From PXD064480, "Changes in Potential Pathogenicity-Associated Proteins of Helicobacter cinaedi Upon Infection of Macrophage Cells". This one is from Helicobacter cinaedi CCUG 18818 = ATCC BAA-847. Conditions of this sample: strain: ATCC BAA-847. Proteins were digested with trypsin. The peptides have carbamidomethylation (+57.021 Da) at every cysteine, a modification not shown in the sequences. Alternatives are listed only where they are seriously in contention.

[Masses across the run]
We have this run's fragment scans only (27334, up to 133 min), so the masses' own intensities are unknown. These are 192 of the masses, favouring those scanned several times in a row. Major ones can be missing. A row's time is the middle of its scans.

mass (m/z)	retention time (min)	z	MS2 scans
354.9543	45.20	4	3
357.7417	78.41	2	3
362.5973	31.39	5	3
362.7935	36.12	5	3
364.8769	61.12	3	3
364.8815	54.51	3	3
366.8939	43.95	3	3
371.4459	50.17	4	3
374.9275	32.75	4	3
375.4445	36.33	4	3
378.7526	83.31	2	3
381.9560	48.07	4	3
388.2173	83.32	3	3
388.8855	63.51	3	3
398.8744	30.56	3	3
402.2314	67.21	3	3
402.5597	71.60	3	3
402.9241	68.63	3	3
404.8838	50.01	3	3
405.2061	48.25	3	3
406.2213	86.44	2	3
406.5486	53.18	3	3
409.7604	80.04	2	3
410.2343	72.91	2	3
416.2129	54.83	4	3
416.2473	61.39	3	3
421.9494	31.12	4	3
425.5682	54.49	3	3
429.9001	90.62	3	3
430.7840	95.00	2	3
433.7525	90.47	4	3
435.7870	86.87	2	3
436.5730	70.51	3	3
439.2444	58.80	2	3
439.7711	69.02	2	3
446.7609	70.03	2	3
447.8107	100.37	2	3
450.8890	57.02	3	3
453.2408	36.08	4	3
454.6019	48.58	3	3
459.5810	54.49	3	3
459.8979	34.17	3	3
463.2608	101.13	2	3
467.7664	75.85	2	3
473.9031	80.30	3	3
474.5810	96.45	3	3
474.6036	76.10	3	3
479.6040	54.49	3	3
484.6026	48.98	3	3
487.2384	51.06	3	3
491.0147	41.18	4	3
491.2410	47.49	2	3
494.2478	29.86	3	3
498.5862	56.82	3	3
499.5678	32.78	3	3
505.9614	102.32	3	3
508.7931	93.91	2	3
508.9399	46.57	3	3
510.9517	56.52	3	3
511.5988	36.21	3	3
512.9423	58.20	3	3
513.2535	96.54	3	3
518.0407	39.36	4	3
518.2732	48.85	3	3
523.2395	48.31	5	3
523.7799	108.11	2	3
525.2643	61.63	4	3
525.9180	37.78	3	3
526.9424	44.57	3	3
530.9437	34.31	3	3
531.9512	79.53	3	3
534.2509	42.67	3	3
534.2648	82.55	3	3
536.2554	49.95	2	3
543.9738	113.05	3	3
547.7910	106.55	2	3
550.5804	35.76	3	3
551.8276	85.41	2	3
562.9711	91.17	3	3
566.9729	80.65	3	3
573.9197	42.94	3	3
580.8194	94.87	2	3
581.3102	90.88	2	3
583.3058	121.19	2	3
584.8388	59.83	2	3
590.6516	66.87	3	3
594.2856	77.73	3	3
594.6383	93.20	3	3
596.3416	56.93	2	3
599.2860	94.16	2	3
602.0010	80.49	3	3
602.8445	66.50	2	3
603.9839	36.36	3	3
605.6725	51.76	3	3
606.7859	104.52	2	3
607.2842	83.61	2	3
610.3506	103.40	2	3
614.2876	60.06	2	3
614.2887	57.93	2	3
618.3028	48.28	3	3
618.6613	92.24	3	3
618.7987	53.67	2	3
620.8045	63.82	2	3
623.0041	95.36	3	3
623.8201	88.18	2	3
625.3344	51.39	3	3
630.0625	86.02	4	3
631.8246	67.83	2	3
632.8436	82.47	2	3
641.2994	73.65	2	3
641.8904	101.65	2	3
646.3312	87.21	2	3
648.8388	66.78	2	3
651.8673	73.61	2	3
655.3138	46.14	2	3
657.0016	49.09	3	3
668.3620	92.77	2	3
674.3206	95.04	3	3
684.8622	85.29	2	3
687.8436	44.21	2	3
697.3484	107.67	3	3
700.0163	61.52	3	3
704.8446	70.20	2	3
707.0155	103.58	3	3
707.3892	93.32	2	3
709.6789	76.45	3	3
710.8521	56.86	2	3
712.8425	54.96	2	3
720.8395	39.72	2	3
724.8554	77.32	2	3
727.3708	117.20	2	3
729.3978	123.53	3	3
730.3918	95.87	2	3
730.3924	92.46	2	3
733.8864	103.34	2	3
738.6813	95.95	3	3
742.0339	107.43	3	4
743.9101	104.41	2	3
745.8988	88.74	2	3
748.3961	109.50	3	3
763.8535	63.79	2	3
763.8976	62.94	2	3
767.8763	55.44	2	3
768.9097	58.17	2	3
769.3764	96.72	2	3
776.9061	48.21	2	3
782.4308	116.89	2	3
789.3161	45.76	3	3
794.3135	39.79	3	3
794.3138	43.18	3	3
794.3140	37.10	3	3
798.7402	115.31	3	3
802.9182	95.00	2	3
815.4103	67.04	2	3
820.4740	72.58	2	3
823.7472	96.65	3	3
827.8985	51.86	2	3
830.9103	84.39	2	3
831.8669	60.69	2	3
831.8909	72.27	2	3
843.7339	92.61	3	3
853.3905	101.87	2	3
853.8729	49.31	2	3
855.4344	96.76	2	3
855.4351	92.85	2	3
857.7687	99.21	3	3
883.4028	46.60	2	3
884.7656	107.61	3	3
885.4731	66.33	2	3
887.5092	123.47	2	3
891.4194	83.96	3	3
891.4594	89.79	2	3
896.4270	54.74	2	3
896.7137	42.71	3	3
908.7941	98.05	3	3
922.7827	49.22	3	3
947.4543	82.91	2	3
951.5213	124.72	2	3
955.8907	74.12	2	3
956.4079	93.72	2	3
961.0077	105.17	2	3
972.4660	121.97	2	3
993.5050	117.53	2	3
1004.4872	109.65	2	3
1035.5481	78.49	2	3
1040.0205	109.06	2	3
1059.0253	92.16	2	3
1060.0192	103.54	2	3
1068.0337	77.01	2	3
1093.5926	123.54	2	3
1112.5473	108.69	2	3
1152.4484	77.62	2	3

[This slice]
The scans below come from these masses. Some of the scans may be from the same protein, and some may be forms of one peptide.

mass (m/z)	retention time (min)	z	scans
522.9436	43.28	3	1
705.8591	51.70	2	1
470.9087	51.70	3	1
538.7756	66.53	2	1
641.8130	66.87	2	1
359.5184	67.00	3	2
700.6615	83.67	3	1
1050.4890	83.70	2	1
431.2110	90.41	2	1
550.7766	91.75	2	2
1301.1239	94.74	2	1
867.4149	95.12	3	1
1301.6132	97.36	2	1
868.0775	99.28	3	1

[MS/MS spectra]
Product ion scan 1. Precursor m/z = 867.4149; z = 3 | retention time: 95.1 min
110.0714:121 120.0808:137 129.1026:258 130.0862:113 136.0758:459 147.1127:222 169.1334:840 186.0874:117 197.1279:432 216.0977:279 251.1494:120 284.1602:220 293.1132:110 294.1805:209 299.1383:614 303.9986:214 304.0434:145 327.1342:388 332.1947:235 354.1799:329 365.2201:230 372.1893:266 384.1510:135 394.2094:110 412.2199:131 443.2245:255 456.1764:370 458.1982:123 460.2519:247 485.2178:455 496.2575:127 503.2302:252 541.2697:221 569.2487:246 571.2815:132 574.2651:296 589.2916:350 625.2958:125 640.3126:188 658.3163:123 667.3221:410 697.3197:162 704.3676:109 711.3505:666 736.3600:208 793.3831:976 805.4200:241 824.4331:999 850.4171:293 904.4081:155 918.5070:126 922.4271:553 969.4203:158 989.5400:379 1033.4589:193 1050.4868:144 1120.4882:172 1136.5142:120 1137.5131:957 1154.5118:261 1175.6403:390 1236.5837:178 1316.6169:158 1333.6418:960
Leading candidate: YYELQSNAQGLPVSQEGFEQNAK (confident, 99%)
Peak annotations:
120.0808,imm(F)
129.1026,y1-18
130.0862,y1-17
136.0758,imm(Y)
147.1127,y1
169.1334,int PV-28
186.0874,int NA
197.1279,int PV
216.0977,int QS
284.1602,int PVS
293.1132,int YE
299.1383,a2
327.1342,b2
332.1947,y3
412.2199,int PVSQ
443.2245,y4-17
456.1764,b3
460.2519,y4
571.2815,y5-18
589.2916,y5
658.3163,y12-18^2
667.3221,y12^2
697.3197,b5
736.3600,y6
793.3831,y7
904.4081,y8-18
922.4271,y8
1033.4589,y9-17
1050.4868,y9
1120.4882,y10-17
1137.5131,y10
1154.5118,b10
1236.5837,y11
1316.6169,y12-17
1333.6418,y12

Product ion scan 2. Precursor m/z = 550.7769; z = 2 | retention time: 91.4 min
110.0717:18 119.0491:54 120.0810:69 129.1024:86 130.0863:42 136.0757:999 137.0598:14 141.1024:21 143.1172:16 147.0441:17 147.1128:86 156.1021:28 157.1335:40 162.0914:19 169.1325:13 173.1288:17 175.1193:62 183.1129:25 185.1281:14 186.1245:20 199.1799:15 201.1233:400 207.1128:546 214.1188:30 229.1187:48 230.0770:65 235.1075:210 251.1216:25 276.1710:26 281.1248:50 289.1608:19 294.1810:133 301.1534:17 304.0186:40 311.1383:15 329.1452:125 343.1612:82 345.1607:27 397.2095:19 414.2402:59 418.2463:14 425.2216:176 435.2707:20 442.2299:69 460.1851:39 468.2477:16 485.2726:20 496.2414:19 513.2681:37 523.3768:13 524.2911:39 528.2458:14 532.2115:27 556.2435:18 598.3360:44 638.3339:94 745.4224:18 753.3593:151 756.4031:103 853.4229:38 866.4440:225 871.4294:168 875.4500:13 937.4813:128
Leading candidate: YALDNVMFK (confident, 99%)
Peak annotations:
120.0810,imm(F)
129.1024,y1-18
130.0863,y1-17
136.0757,imm(Y)
147.1128,y1
157.1335,int AL-28
185.1281,int AL
186.1245,int NV-28
201.1233,int LD-28
207.1128,a2
214.1188,int NV
229.1187,int LD
230.0770,int DN
235.1075,b2
276.1710,y2-18
294.1810,y2
329.1452,int DNV
343.1612,int LDN
345.1607,int NVM
425.2216,y3
442.2299,int LDNV
460.1851,int DNVM
524.2911,y4
638.3339,y5
753.3593,y6
866.4440,y7
937.4813,y8

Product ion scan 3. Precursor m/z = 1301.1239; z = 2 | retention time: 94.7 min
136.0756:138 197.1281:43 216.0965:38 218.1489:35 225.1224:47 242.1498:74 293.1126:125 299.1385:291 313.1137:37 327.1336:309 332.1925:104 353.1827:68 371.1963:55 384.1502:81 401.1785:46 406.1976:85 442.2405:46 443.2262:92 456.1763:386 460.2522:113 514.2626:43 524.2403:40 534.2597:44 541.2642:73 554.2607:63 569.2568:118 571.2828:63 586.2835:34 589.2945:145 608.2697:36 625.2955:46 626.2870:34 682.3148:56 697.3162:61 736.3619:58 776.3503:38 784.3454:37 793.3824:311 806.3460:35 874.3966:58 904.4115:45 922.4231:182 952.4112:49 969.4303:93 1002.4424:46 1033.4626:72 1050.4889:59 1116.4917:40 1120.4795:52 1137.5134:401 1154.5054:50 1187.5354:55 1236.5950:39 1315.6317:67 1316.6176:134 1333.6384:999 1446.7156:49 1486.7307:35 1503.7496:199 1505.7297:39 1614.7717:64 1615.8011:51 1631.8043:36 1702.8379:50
Leading candidate: YYELQSNAQGLPVSQEGFEQNAK selected as M+1 (confident, 99%)
Peak annotations:
136.0756,imm(Y)
197.1281,int PV
216.0965,int QS
218.1489,y2
242.1498,int LQ
293.1126,int YE
299.1385,a2
327.1336,b2
332.1925,y3
401.1785,int QSNA
406.1976,int YEL
442.2405,y4-18
443.2262,y4-17
456.1763,b3
460.2522,y4
541.2642,a4
569.2568,b4
571.2828,y5-18
589.2945,y5
697.3162,b5
736.3619,y6
776.3503,y7-17
784.3454,b6
793.3824,y7
904.4115,y8-18
922.4231,y8
952.4112,b8-17
969.4303,b8
1033.4626,y9-17
1050.4889,y9
1120.4795,y10-17
1137.5134,y10
1154.5054,b10
1236.5950,y11
1315.6317,y12-18
1316.6176,y12-17
1333.6384,y12
1446.7156,y13
1486.7307,y14-17
1503.7496,y14
1614.7717,y15-17
1631.8043,y15
1702.8379,y16

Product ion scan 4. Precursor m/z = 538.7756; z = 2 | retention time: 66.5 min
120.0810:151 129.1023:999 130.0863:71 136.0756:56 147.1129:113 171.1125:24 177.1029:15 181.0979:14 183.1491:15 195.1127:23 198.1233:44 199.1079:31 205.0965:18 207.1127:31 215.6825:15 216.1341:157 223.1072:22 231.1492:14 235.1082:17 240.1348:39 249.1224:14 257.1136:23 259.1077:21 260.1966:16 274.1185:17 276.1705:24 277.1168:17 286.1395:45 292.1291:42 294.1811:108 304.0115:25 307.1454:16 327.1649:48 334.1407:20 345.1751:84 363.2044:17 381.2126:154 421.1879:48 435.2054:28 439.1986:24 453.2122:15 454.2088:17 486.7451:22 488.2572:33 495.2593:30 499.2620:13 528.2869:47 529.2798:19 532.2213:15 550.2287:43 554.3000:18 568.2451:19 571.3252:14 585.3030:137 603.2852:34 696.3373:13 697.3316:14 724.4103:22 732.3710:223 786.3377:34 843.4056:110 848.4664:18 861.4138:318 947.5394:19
Leading candidate: SKEFGFSFK (confident, 99%)
Peak annotations:
120.0810,imm(F)
129.1023,y1-18
130.0863,y1-17
147.1129,y1
177.1029,int FG-28
198.1233,b2-18
199.1079,b2-17
205.0965,int FG
207.1127,int FS-28
216.1341,b2
235.1082,int FS
249.1224,int EF-28
259.1077,int EF-18
274.1185,int GFS-18
276.1705,y2-18
277.1168,int EF
292.1291,int GFS
294.1811,y2
327.1649,b3-18
334.1407,int EFG
345.1751,b3
363.2044,y3-18
381.2126,y3
439.1986,int FGFS
486.7451,y8-17^2
495.2593,y8^2
528.2869,y4
585.3030,y5
696.3373,b6
732.3710,y6
843.4056,y7-18
861.4138,y7

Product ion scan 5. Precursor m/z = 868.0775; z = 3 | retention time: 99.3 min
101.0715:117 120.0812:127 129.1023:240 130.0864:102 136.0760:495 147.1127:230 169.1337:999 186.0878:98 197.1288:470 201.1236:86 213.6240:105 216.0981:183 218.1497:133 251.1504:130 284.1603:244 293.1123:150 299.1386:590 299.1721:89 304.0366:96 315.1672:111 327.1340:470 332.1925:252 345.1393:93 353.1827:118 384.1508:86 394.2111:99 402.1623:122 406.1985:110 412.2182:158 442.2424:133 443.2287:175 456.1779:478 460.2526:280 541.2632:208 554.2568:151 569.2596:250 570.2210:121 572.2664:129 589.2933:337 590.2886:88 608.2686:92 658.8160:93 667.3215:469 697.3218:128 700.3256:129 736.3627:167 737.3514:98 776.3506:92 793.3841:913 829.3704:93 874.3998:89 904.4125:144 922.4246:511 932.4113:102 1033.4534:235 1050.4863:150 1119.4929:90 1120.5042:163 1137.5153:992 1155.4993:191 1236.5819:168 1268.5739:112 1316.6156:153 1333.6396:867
Leading candidate: YYELQSN[+0.9840]AQGLPVSQEGFEQNAK selected as M+1 (leaning, 70%); else YYELQSNAQ[+0.9840]GLPVSQEGFEQNAK selected as M+1 (doubtful, 20%)
Peak annotations, assuming the first:
101.0715,imm(Q)
120.0812,imm(F)
129.1023,y1-18
130.0864,y1-17
136.0760,imm(Y)
147.1127,y1
169.1337,int PV-28
186.0878,int QG
197.1288,int PV
201.1236,y2-17
216.0981,int QS
218.1497,y2
284.1603,int PVS
293.1123,int YE
299.1386,a2
299.1721,int QGL
315.1672,y3-17
327.1340,b2
332.1925,y3
345.1393,int SQE
402.1623,int QSN[+0.9840]A
406.1985,int YEL
412.2182,int PVSQ
442.2424,y4-18
443.2287,y4-17
456.1779,b3
460.2526,y4
541.2632,a4
569.2596,b4
572.2664,y5-17
589.2933,y5
667.3215,y12^2
697.3218,b5
736.3627,y6
776.3506,y7-17
793.3841,y7
904.4125,y8-18
922.4246,y8
1033.4534,y9-17
1050.4863,y9
1137.5153,y10
1155.4993,b10
1236.5819,y11
1268.5739,b11
1316.6156,y12-17
1333.6396,y12

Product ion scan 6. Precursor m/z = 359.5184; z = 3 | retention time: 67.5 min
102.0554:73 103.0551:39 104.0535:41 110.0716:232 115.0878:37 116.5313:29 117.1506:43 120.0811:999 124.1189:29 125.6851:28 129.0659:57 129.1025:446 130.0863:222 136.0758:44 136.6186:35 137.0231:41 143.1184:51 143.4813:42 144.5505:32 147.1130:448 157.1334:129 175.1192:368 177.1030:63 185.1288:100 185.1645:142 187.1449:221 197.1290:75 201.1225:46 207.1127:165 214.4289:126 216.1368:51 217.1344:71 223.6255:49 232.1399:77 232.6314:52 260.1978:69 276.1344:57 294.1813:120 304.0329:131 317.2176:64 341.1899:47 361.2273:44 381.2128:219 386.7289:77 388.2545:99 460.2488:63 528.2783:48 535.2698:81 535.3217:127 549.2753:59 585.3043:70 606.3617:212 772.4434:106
The same neutral mass as scan 4, at another charge. Shared peaks include scan 4's b2, y1, y2, y3, y4 and y5.
Leading candidate: SKEFGFSFK (confident, 99%)
Peak annotations:
102.0554,imm(E)
120.0811,imm(F)
129.1025,y1-18
130.0863,y1-17
147.1130,y1
216.1368,b2
294.1813,y2
381.2128,y3
528.2783,y4
549.2753,b5
585.3043,y5

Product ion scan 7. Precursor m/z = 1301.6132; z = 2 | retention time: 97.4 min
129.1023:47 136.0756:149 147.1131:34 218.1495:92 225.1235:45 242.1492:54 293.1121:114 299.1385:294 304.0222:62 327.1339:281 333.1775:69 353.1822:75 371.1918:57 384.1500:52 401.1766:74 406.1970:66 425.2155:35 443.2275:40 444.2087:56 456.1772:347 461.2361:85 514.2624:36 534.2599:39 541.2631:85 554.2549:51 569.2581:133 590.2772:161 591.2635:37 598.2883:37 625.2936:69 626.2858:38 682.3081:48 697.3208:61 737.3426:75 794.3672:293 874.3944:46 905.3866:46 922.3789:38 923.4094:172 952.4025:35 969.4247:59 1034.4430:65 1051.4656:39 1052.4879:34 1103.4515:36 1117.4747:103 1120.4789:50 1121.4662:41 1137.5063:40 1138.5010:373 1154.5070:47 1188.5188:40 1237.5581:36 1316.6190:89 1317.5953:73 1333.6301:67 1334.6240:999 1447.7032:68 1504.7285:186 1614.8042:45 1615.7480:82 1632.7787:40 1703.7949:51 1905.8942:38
Leading candidate: YYELQSNAQGLPVSQEGFEQN[+0.9840]AK selected as M+1 (fairly confident, 90%)
Peak annotations:
129.1023,y1-18
136.0756,imm(Y)
147.1131,y1
218.1495,y2
242.1492,int LQ
293.1121,int YE
299.1385,a2
327.1339,b2
333.1775,y3
353.1822,int ELQ-18
371.1918,int ELQ
401.1766,int QSNA
406.1970,int YEL
443.2275,y4-18
444.2087,y4-17
456.1772,b3
461.2361,y4
541.2631,a4
569.2581,b4
590.2772,y5
697.3208,b5
737.3426,y6
794.3672,y7
905.3866,y8-18
923.4094,y8
952.4025,b8-17
969.4247,b8
1034.4430,y9-17
1051.4656,y9
1120.4789,y10-18
1121.4662,y10-17
1138.5010,y10
1154.5070,b10
1237.5581,y11
1316.6190,y12-18
1317.5953,y12-17
1334.6240,y12
1447.7032,y13
1504.7285,y14
1615.7480,y15-17
1632.7787,y15
1703.7949,y16

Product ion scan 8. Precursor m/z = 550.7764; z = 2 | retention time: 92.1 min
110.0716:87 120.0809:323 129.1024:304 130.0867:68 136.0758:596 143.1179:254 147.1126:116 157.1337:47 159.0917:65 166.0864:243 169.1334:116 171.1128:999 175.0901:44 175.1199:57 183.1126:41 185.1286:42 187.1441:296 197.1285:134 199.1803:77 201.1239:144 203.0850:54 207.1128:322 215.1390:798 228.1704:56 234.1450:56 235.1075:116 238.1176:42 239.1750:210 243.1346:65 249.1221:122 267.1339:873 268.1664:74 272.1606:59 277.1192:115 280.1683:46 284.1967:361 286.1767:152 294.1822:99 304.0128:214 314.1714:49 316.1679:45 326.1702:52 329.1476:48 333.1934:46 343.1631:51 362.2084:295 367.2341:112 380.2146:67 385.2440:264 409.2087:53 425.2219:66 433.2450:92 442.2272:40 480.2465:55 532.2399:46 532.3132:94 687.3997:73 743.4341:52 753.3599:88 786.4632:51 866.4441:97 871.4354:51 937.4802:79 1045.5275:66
The same precursor as scan 2. Recurring here: scan 2's b2, y1, y2, y3, y6, y7 and y8.
Leading candidate: YALDNVMFK (confident, 99%)
Peak annotations:
120.0809,imm(F)
129.1024,y1-18
130.0867,y1-17
136.0758,imm(Y)
147.1126,y1
207.1128,a2
235.1075,b2
294.1822,y2
425.2219,y3
753.3599,y6
866.4441,y7
937.4802,y8

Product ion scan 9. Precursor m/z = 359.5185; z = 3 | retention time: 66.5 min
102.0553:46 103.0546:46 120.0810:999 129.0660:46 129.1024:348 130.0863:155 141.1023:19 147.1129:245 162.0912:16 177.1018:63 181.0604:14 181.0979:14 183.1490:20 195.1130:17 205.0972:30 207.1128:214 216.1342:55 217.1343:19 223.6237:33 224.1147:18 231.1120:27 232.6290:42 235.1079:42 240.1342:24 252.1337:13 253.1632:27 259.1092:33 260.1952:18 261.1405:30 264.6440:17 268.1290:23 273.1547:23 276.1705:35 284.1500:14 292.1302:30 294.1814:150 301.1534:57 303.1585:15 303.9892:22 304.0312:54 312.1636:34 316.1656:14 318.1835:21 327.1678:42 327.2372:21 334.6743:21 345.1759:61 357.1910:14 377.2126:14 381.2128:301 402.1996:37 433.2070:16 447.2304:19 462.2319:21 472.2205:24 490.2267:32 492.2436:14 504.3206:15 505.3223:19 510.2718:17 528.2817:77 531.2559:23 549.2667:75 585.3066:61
Same precursor as scan 6. Recurring here: scan 6's b2, b5, y1, y2, y3, y4 and y5.
Leading candidate: SKEFGFSFK (confident, 99%)
Peak annotations:
102.0553,imm(E)
120.0810,imm(F)
129.1024,y1-18
130.0863,y1-17
147.1129,y1
177.1018,int FG-28
205.0972,int FG
207.1128,int FS-28
216.1342,b2
235.1079,int FS
264.6440,y4^2
276.1705,y2-18
284.1500,y5-18^2
292.1302,int GFS
294.1814,y2
327.1678,b3-18
345.1759,b3
381.2128,y3
462.2319,int KEFG
492.2436,b4
510.2718,y4-18
528.2817,y4
531.2559,b5-18
549.2667,b5
585.3066,y5

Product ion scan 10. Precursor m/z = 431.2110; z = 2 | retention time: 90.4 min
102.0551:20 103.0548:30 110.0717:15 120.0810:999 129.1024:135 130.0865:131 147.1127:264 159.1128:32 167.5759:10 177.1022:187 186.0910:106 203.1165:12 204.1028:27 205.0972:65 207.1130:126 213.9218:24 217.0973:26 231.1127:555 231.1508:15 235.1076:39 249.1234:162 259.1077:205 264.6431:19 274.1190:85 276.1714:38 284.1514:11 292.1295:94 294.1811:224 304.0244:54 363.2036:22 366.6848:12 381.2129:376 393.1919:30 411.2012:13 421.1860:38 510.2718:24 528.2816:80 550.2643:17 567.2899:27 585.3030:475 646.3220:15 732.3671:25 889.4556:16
Relative to scan 6, the neutral mass is about 215.13 Da lighter. The peaks in common include that scan's y1, y2, y3, y4 and y5.
Leading candidate: EFGFSFK (confident, 99%)
Peak annotations:
102.0551,a1
120.0810,imm(F)
129.1024,y1-18
130.0865,y1-17
147.1127,y1
177.1022,int FG-28
205.0972,int FG
207.1130,int FS-28
217.0973,int FS-18
235.1076,int FS
249.1234,a2
259.1077,b2-18
264.6431,y4^2
274.1190,int GFS-18
276.1714,y2-18
284.1514,y5-18^2
292.1295,int GFS
294.1811,y2
363.2036,y3-18
366.6848,y6^2
381.2129,y3
510.2718,y4-18
528.2816,y4
567.2899,y5-18
585.3030,y5
732.3671,y6

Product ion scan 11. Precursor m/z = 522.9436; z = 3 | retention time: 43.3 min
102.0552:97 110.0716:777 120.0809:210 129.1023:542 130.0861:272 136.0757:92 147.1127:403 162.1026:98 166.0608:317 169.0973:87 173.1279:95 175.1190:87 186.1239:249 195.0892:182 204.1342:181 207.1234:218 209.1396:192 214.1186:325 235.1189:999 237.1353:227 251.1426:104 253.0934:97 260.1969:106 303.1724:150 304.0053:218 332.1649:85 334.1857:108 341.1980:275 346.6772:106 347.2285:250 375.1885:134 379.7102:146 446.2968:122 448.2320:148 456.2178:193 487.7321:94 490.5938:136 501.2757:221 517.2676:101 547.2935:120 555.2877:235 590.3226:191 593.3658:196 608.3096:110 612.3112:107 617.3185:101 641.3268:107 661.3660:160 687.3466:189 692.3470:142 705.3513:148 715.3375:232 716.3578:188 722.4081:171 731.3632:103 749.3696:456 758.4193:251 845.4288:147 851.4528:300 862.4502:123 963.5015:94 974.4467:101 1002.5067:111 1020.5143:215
Leading candidate: RKTDSQEEFVSLK (confident, 99%)
Peak annotations:
102.0552,imm(E)
120.0809,imm(F)
129.1023,y1-18
130.0861,y1-17
147.1127,y1
251.1426,b4^2
260.1969,y2
347.2285,y3
446.2968,y4
487.7321,b8^2
501.2757,b4
517.2676,p-17^3
593.3658,y5
722.4081,y6
851.4528,y7
974.4467,b8
Further peaks fit a co-eluting peptide: PHVNVGTIGHVDHGK/3 at m/z 522.94, with y2 204.1342, b2 235.1189, b3 334.1857, b4 448.2320, y4 456.2178, y5 555.2877, y6 692.3470, y7 749.3696, y8 862.4502, y9 963.5015

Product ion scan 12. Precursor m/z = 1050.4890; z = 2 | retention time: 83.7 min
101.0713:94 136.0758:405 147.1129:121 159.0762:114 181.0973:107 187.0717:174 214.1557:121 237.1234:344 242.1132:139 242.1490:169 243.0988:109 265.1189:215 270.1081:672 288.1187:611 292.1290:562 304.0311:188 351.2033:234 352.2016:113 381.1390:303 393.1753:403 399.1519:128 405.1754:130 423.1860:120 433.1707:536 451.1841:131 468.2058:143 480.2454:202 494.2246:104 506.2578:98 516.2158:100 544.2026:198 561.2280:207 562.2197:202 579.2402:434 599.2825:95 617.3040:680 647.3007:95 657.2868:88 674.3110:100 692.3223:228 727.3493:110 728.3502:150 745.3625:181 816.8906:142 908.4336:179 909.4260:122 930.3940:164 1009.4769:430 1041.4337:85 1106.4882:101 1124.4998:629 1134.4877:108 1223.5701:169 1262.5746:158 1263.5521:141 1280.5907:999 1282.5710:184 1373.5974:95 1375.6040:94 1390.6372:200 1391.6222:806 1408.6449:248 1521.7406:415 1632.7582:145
Leading candidate: N[+0.9840]ATYQIQGVDTYQHEGFK (confident, 99%)
Peak annotations:
101.0713,imm(Q)
136.0758,imm(Y)
147.1129,y1
159.0762,a2
187.0717,b2
214.1557,int QI-28
237.1234,int TY-28
242.1490,int QI
265.1189,int TY
270.1081,b3-18
288.1187,b3
292.1290,int YQ
351.2033,y3
393.1753,int TYQ
423.1860,a4
433.1707,b4-18
451.1841,b4
480.2454,y4
506.2578,int TYQI
561.2280,b5-18
562.2197,b5-17
579.2402,b5
617.3040,y5
674.3110,b6-18
692.3223,b6
727.3493,y6-18
745.3625,y6
816.8906,y14-17^2
908.4336,y7
1009.4769,y8
1106.4882,y9-18
1124.4998,y9
1223.5701,y10
1262.5746,y11-18
1263.5521,y11-17
1280.5907,y11
1390.6372,y12-18
1391.6222,y12-17
1408.6449,y12
1521.7406,y13
1632.7582,y14-17

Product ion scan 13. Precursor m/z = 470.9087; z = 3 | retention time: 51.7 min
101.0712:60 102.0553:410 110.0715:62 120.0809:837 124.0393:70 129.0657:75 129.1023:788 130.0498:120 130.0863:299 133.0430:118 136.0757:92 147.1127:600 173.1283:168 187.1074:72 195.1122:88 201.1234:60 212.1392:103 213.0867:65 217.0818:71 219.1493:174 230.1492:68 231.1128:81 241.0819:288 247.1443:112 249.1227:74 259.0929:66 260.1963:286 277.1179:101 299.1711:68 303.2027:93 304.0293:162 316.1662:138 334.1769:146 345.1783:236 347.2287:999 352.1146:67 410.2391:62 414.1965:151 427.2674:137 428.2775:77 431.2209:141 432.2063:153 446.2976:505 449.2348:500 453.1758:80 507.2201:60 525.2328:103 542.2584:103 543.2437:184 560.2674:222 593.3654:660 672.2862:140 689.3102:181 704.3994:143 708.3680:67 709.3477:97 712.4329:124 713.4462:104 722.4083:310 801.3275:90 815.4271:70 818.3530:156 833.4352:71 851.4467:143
Compared with scan 11, this peptide measures about 156.10 Da lighter. Shared peaks include that scan's y1, y2, y3, y4, y5, y6 and y7. Moved by the same mass: that scan's b4 to 345.1783 (b3 here), b8 to 818.3530 (b7 here).
Leading candidate: KTDSQEEFVSLK (confident, 99%)
Peak annotations:
101.0712,imm(Q)
102.0553,imm(E)
120.0809,imm(F)
129.1023,y1-18
130.0863,y1-17
147.1127,y1
173.1283,int SL-28
187.1074,int VS
201.1234,int SL
212.1392,b2-18
217.0818,int TD
219.1493,int FV-28
230.1492,b2
241.0819,int EE-18
247.1443,int FV
249.1227,int EF-28
259.0929,int EE
260.1963,y2
277.1179,int EF
316.1662,int FVS-18
334.1769,int FVS
345.1783,b3
347.2287,y3
414.1965,b4-18
432.2063,b4
446.2976,y4
542.2584,b5-18
543.2437,b5-17
560.2674,b5
593.3654,y5
672.2862,b6-17
689.3102,b6
704.3994,y6-18
722.4083,y6
801.3275,b7-17
818.3530,b7
833.4352,y7-18
851.4467,y7

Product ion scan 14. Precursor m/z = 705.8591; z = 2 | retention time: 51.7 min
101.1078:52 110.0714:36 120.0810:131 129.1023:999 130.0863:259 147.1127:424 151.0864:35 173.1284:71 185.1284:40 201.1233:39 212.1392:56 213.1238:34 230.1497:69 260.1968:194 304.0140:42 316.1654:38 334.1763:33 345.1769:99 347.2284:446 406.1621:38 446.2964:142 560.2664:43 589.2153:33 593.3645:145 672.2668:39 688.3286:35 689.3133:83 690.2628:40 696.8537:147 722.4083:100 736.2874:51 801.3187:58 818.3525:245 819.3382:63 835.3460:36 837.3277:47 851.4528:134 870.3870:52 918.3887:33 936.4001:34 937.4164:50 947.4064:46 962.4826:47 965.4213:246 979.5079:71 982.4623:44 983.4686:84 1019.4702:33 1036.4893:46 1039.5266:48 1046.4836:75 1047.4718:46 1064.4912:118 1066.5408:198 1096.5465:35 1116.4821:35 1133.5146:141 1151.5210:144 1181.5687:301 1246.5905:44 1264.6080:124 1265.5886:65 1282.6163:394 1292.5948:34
The same neutral mass as scan 13, at another charge and at about the same time. Recurring here: that scan's b7, y1, y2, y3, y4, y5, y6 and y7.
Leading candidate: KTDSQEEFVSLK (confident, 99%)
Peak annotations:
101.1078,a1
120.0810,imm(F)
129.1023,y1-18
130.0863,y1-17
147.1127,y1
173.1284,int SL-28
201.1233,int SL
212.1392,b2-18
213.1238,b2-17
230.1497,b2
260.1968,y2
316.1654,int FVS-18
334.1763,int FVS
345.1769,b3
347.2284,y3
406.1621,int EEF
446.2964,y4
560.2664,b5
593.3645,y5
689.3133,b6
696.8537,p-18^2
722.4083,y6
801.3187,b7-17
818.3525,b7
851.4528,y7
947.4064,b8-18
962.4826,y8-17
965.4213,b8
979.5079,y8
1036.4893,a9
1046.4836,b9-18
1047.4718,b9-17
1064.4912,b9
1066.5408,y9
1133.5146,b10-18
1151.5210,b10
1181.5687,y10
1246.5905,b11-18
1264.6080,b11
1265.5886,y11-17
1282.6163,y11

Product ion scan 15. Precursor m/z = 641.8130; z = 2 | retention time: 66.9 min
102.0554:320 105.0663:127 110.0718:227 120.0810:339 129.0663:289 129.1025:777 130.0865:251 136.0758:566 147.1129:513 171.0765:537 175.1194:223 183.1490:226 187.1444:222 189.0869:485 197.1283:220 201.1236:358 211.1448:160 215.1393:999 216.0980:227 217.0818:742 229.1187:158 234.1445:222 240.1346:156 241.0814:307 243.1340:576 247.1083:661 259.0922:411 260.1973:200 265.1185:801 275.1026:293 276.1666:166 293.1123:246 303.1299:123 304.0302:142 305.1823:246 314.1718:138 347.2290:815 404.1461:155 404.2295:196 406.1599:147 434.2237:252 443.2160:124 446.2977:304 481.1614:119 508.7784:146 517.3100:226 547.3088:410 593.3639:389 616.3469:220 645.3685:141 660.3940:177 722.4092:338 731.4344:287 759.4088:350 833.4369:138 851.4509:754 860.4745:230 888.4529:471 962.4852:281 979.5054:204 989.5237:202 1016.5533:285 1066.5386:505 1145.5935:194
Compared with scan 14, this peptide measures about 128.09 Da lighter. Recurring here: that scan's y2, y3, y4, y5, y6, y7, y8 and y9. Shifted by that mass: scan 14's b3 to 217.0818 (b2 here).
Leading candidate: TDSQEEFVSLK (confident, 99%)
Peak annotations:
102.0554,imm(E)
120.0810,imm(F)
129.1025,y1-18
130.0865,y1-17
147.1129,y1
189.0869,a2
217.0818,b2
260.1973,y2
347.2290,y3
406.1599,int EEF
446.2977,y4
593.3639,y5
722.4092,y6
833.4369,y7-18
851.4509,y7
962.4852,y8-17
979.5054,y8
1066.5386,y9
Further peaks fit a co-eluting peptide: EIIEEYEKENQLQTR/3 at m/z 641.32, with y1 175.1194, b2 243.1340, y2 276.1666, y4 517.3100, y5 645.3685, y6 759.4088, y7 888.4529, y8 1016.5533, y9 1145.5935

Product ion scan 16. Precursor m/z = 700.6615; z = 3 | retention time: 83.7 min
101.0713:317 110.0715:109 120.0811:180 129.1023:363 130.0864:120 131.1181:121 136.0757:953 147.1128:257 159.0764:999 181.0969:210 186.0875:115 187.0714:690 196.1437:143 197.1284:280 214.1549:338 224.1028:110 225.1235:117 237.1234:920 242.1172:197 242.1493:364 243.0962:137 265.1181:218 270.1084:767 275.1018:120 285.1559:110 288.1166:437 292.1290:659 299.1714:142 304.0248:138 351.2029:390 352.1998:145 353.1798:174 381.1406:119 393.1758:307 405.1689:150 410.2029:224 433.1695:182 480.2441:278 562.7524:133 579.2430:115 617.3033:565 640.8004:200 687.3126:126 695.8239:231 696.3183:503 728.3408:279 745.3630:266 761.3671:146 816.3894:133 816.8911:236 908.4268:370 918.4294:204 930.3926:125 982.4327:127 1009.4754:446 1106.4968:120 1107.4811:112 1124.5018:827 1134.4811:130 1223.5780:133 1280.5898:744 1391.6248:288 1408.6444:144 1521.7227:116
Same neutral mass as scan 12, in a different charge state and at about the same time. The peaks in common include that scan's y6, y7, y8, y9, y10, y11, y12 and y13.
Leading candidate: N[+0.9840]ATYQIQGVDTYQHEGFK (fairly confident, 95%)
Peak annotations:
101.0713,imm(Q)
110.0715,imm(H)
120.0811,imm(F)
129.1023,y1-18
130.0864,y1-17
136.0757,imm(Y)
147.1128,y1
159.0764,a2
186.0875,int QG
187.0714,b2
214.1549,int QI-28
237.1234,int TY-28
242.1493,int QI
265.1181,int TY
270.1084,b3-18
285.1559,int QGV
288.1166,b3
292.1290,int YQ
299.1714,int IQG
351.2029,y3
393.1758,int TYQ
433.1695,b4-18
480.2441,y4
562.7524,y9^2
579.2430,b5
617.3033,y5
640.8004,y11^2
695.8239,y12-18^2
696.3183,y12-17^2
728.3408,y6-17
745.3630,y6
761.3671,y13^2
816.3894,y14-18^2
816.8911,y14-17^2
908.4268,y7
1009.4754,y8
1106.4968,y9-18
1107.4811,y9-17
1124.5018,y9
1223.5780,y10
1280.5898,y11
1391.6248,y12-17
1408.6444,y12
1521.7227,y13

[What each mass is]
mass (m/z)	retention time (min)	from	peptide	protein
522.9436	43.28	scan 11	RKTDSQEEFVSLK	Uncharacterized protein (A0AAI8MMB0)
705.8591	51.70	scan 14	KTDSQEEFVSLK	Uncharacterized protein (A0AAI8MMB0)
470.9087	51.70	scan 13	KTDSQEEFVSLK	Uncharacterized protein (A0AAI8MMB0)
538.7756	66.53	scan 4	SKEFGFSFK	Uncharacterized protein (A0AAI8MMB0)
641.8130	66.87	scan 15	TDSQEEFVSLK	Uncharacterized protein (A0AAI8MMB0)
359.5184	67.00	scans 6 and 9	SKEFGFSFK	Uncharacterized protein (A0AAI8MMB0)
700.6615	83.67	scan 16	N[+0.9840]ATYQIQGVDTYQHEGFK	Uncharacterized protein (A0AAI8MMB0)
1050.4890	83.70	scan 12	N[+0.9840]ATYQIQGVDTYQHEGFK	Uncharacterized protein (A0AAI8MMB0)
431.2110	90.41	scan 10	EFGFSFK	Uncharacterized protein (A0AAI8MMB0)
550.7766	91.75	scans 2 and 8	YALDNVMFK	Uncharacterized protein (A0AAI8MMB0)
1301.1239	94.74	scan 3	YYELQSNAQGLPVSQEGFEQNAK selected as M+1	Uncharacterized protein (A0AAI8MMB0)
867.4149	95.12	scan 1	YYELQSNAQGLPVSQEGFEQNAK	Uncharacterized protein (A0AAI8MMB0)
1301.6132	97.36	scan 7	YYELQSNAQGLPVSQEGFEQN[+0.9840]AK selected as M+1	Uncharacterized protein (A0AAI8MMB0)
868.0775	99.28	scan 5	YYELQSN[+0.9840]AQGLPVSQEGFEQNAK selected as M+1 (uncertain)	Uncharacterized protein (A0AAI8MMB0)

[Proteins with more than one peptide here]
- Scans 1, 2, 3, 4, 5, 6, 7, 8, 9, 10, 11, 12, 13, 14, 15 and 16: 8 peptides of Uncharacterized protein (HCBAA847_0634, A0AAI8MMB0). These scans cover residues 163-180, 210-218, 231-253 and 290-311 of its 333 residues.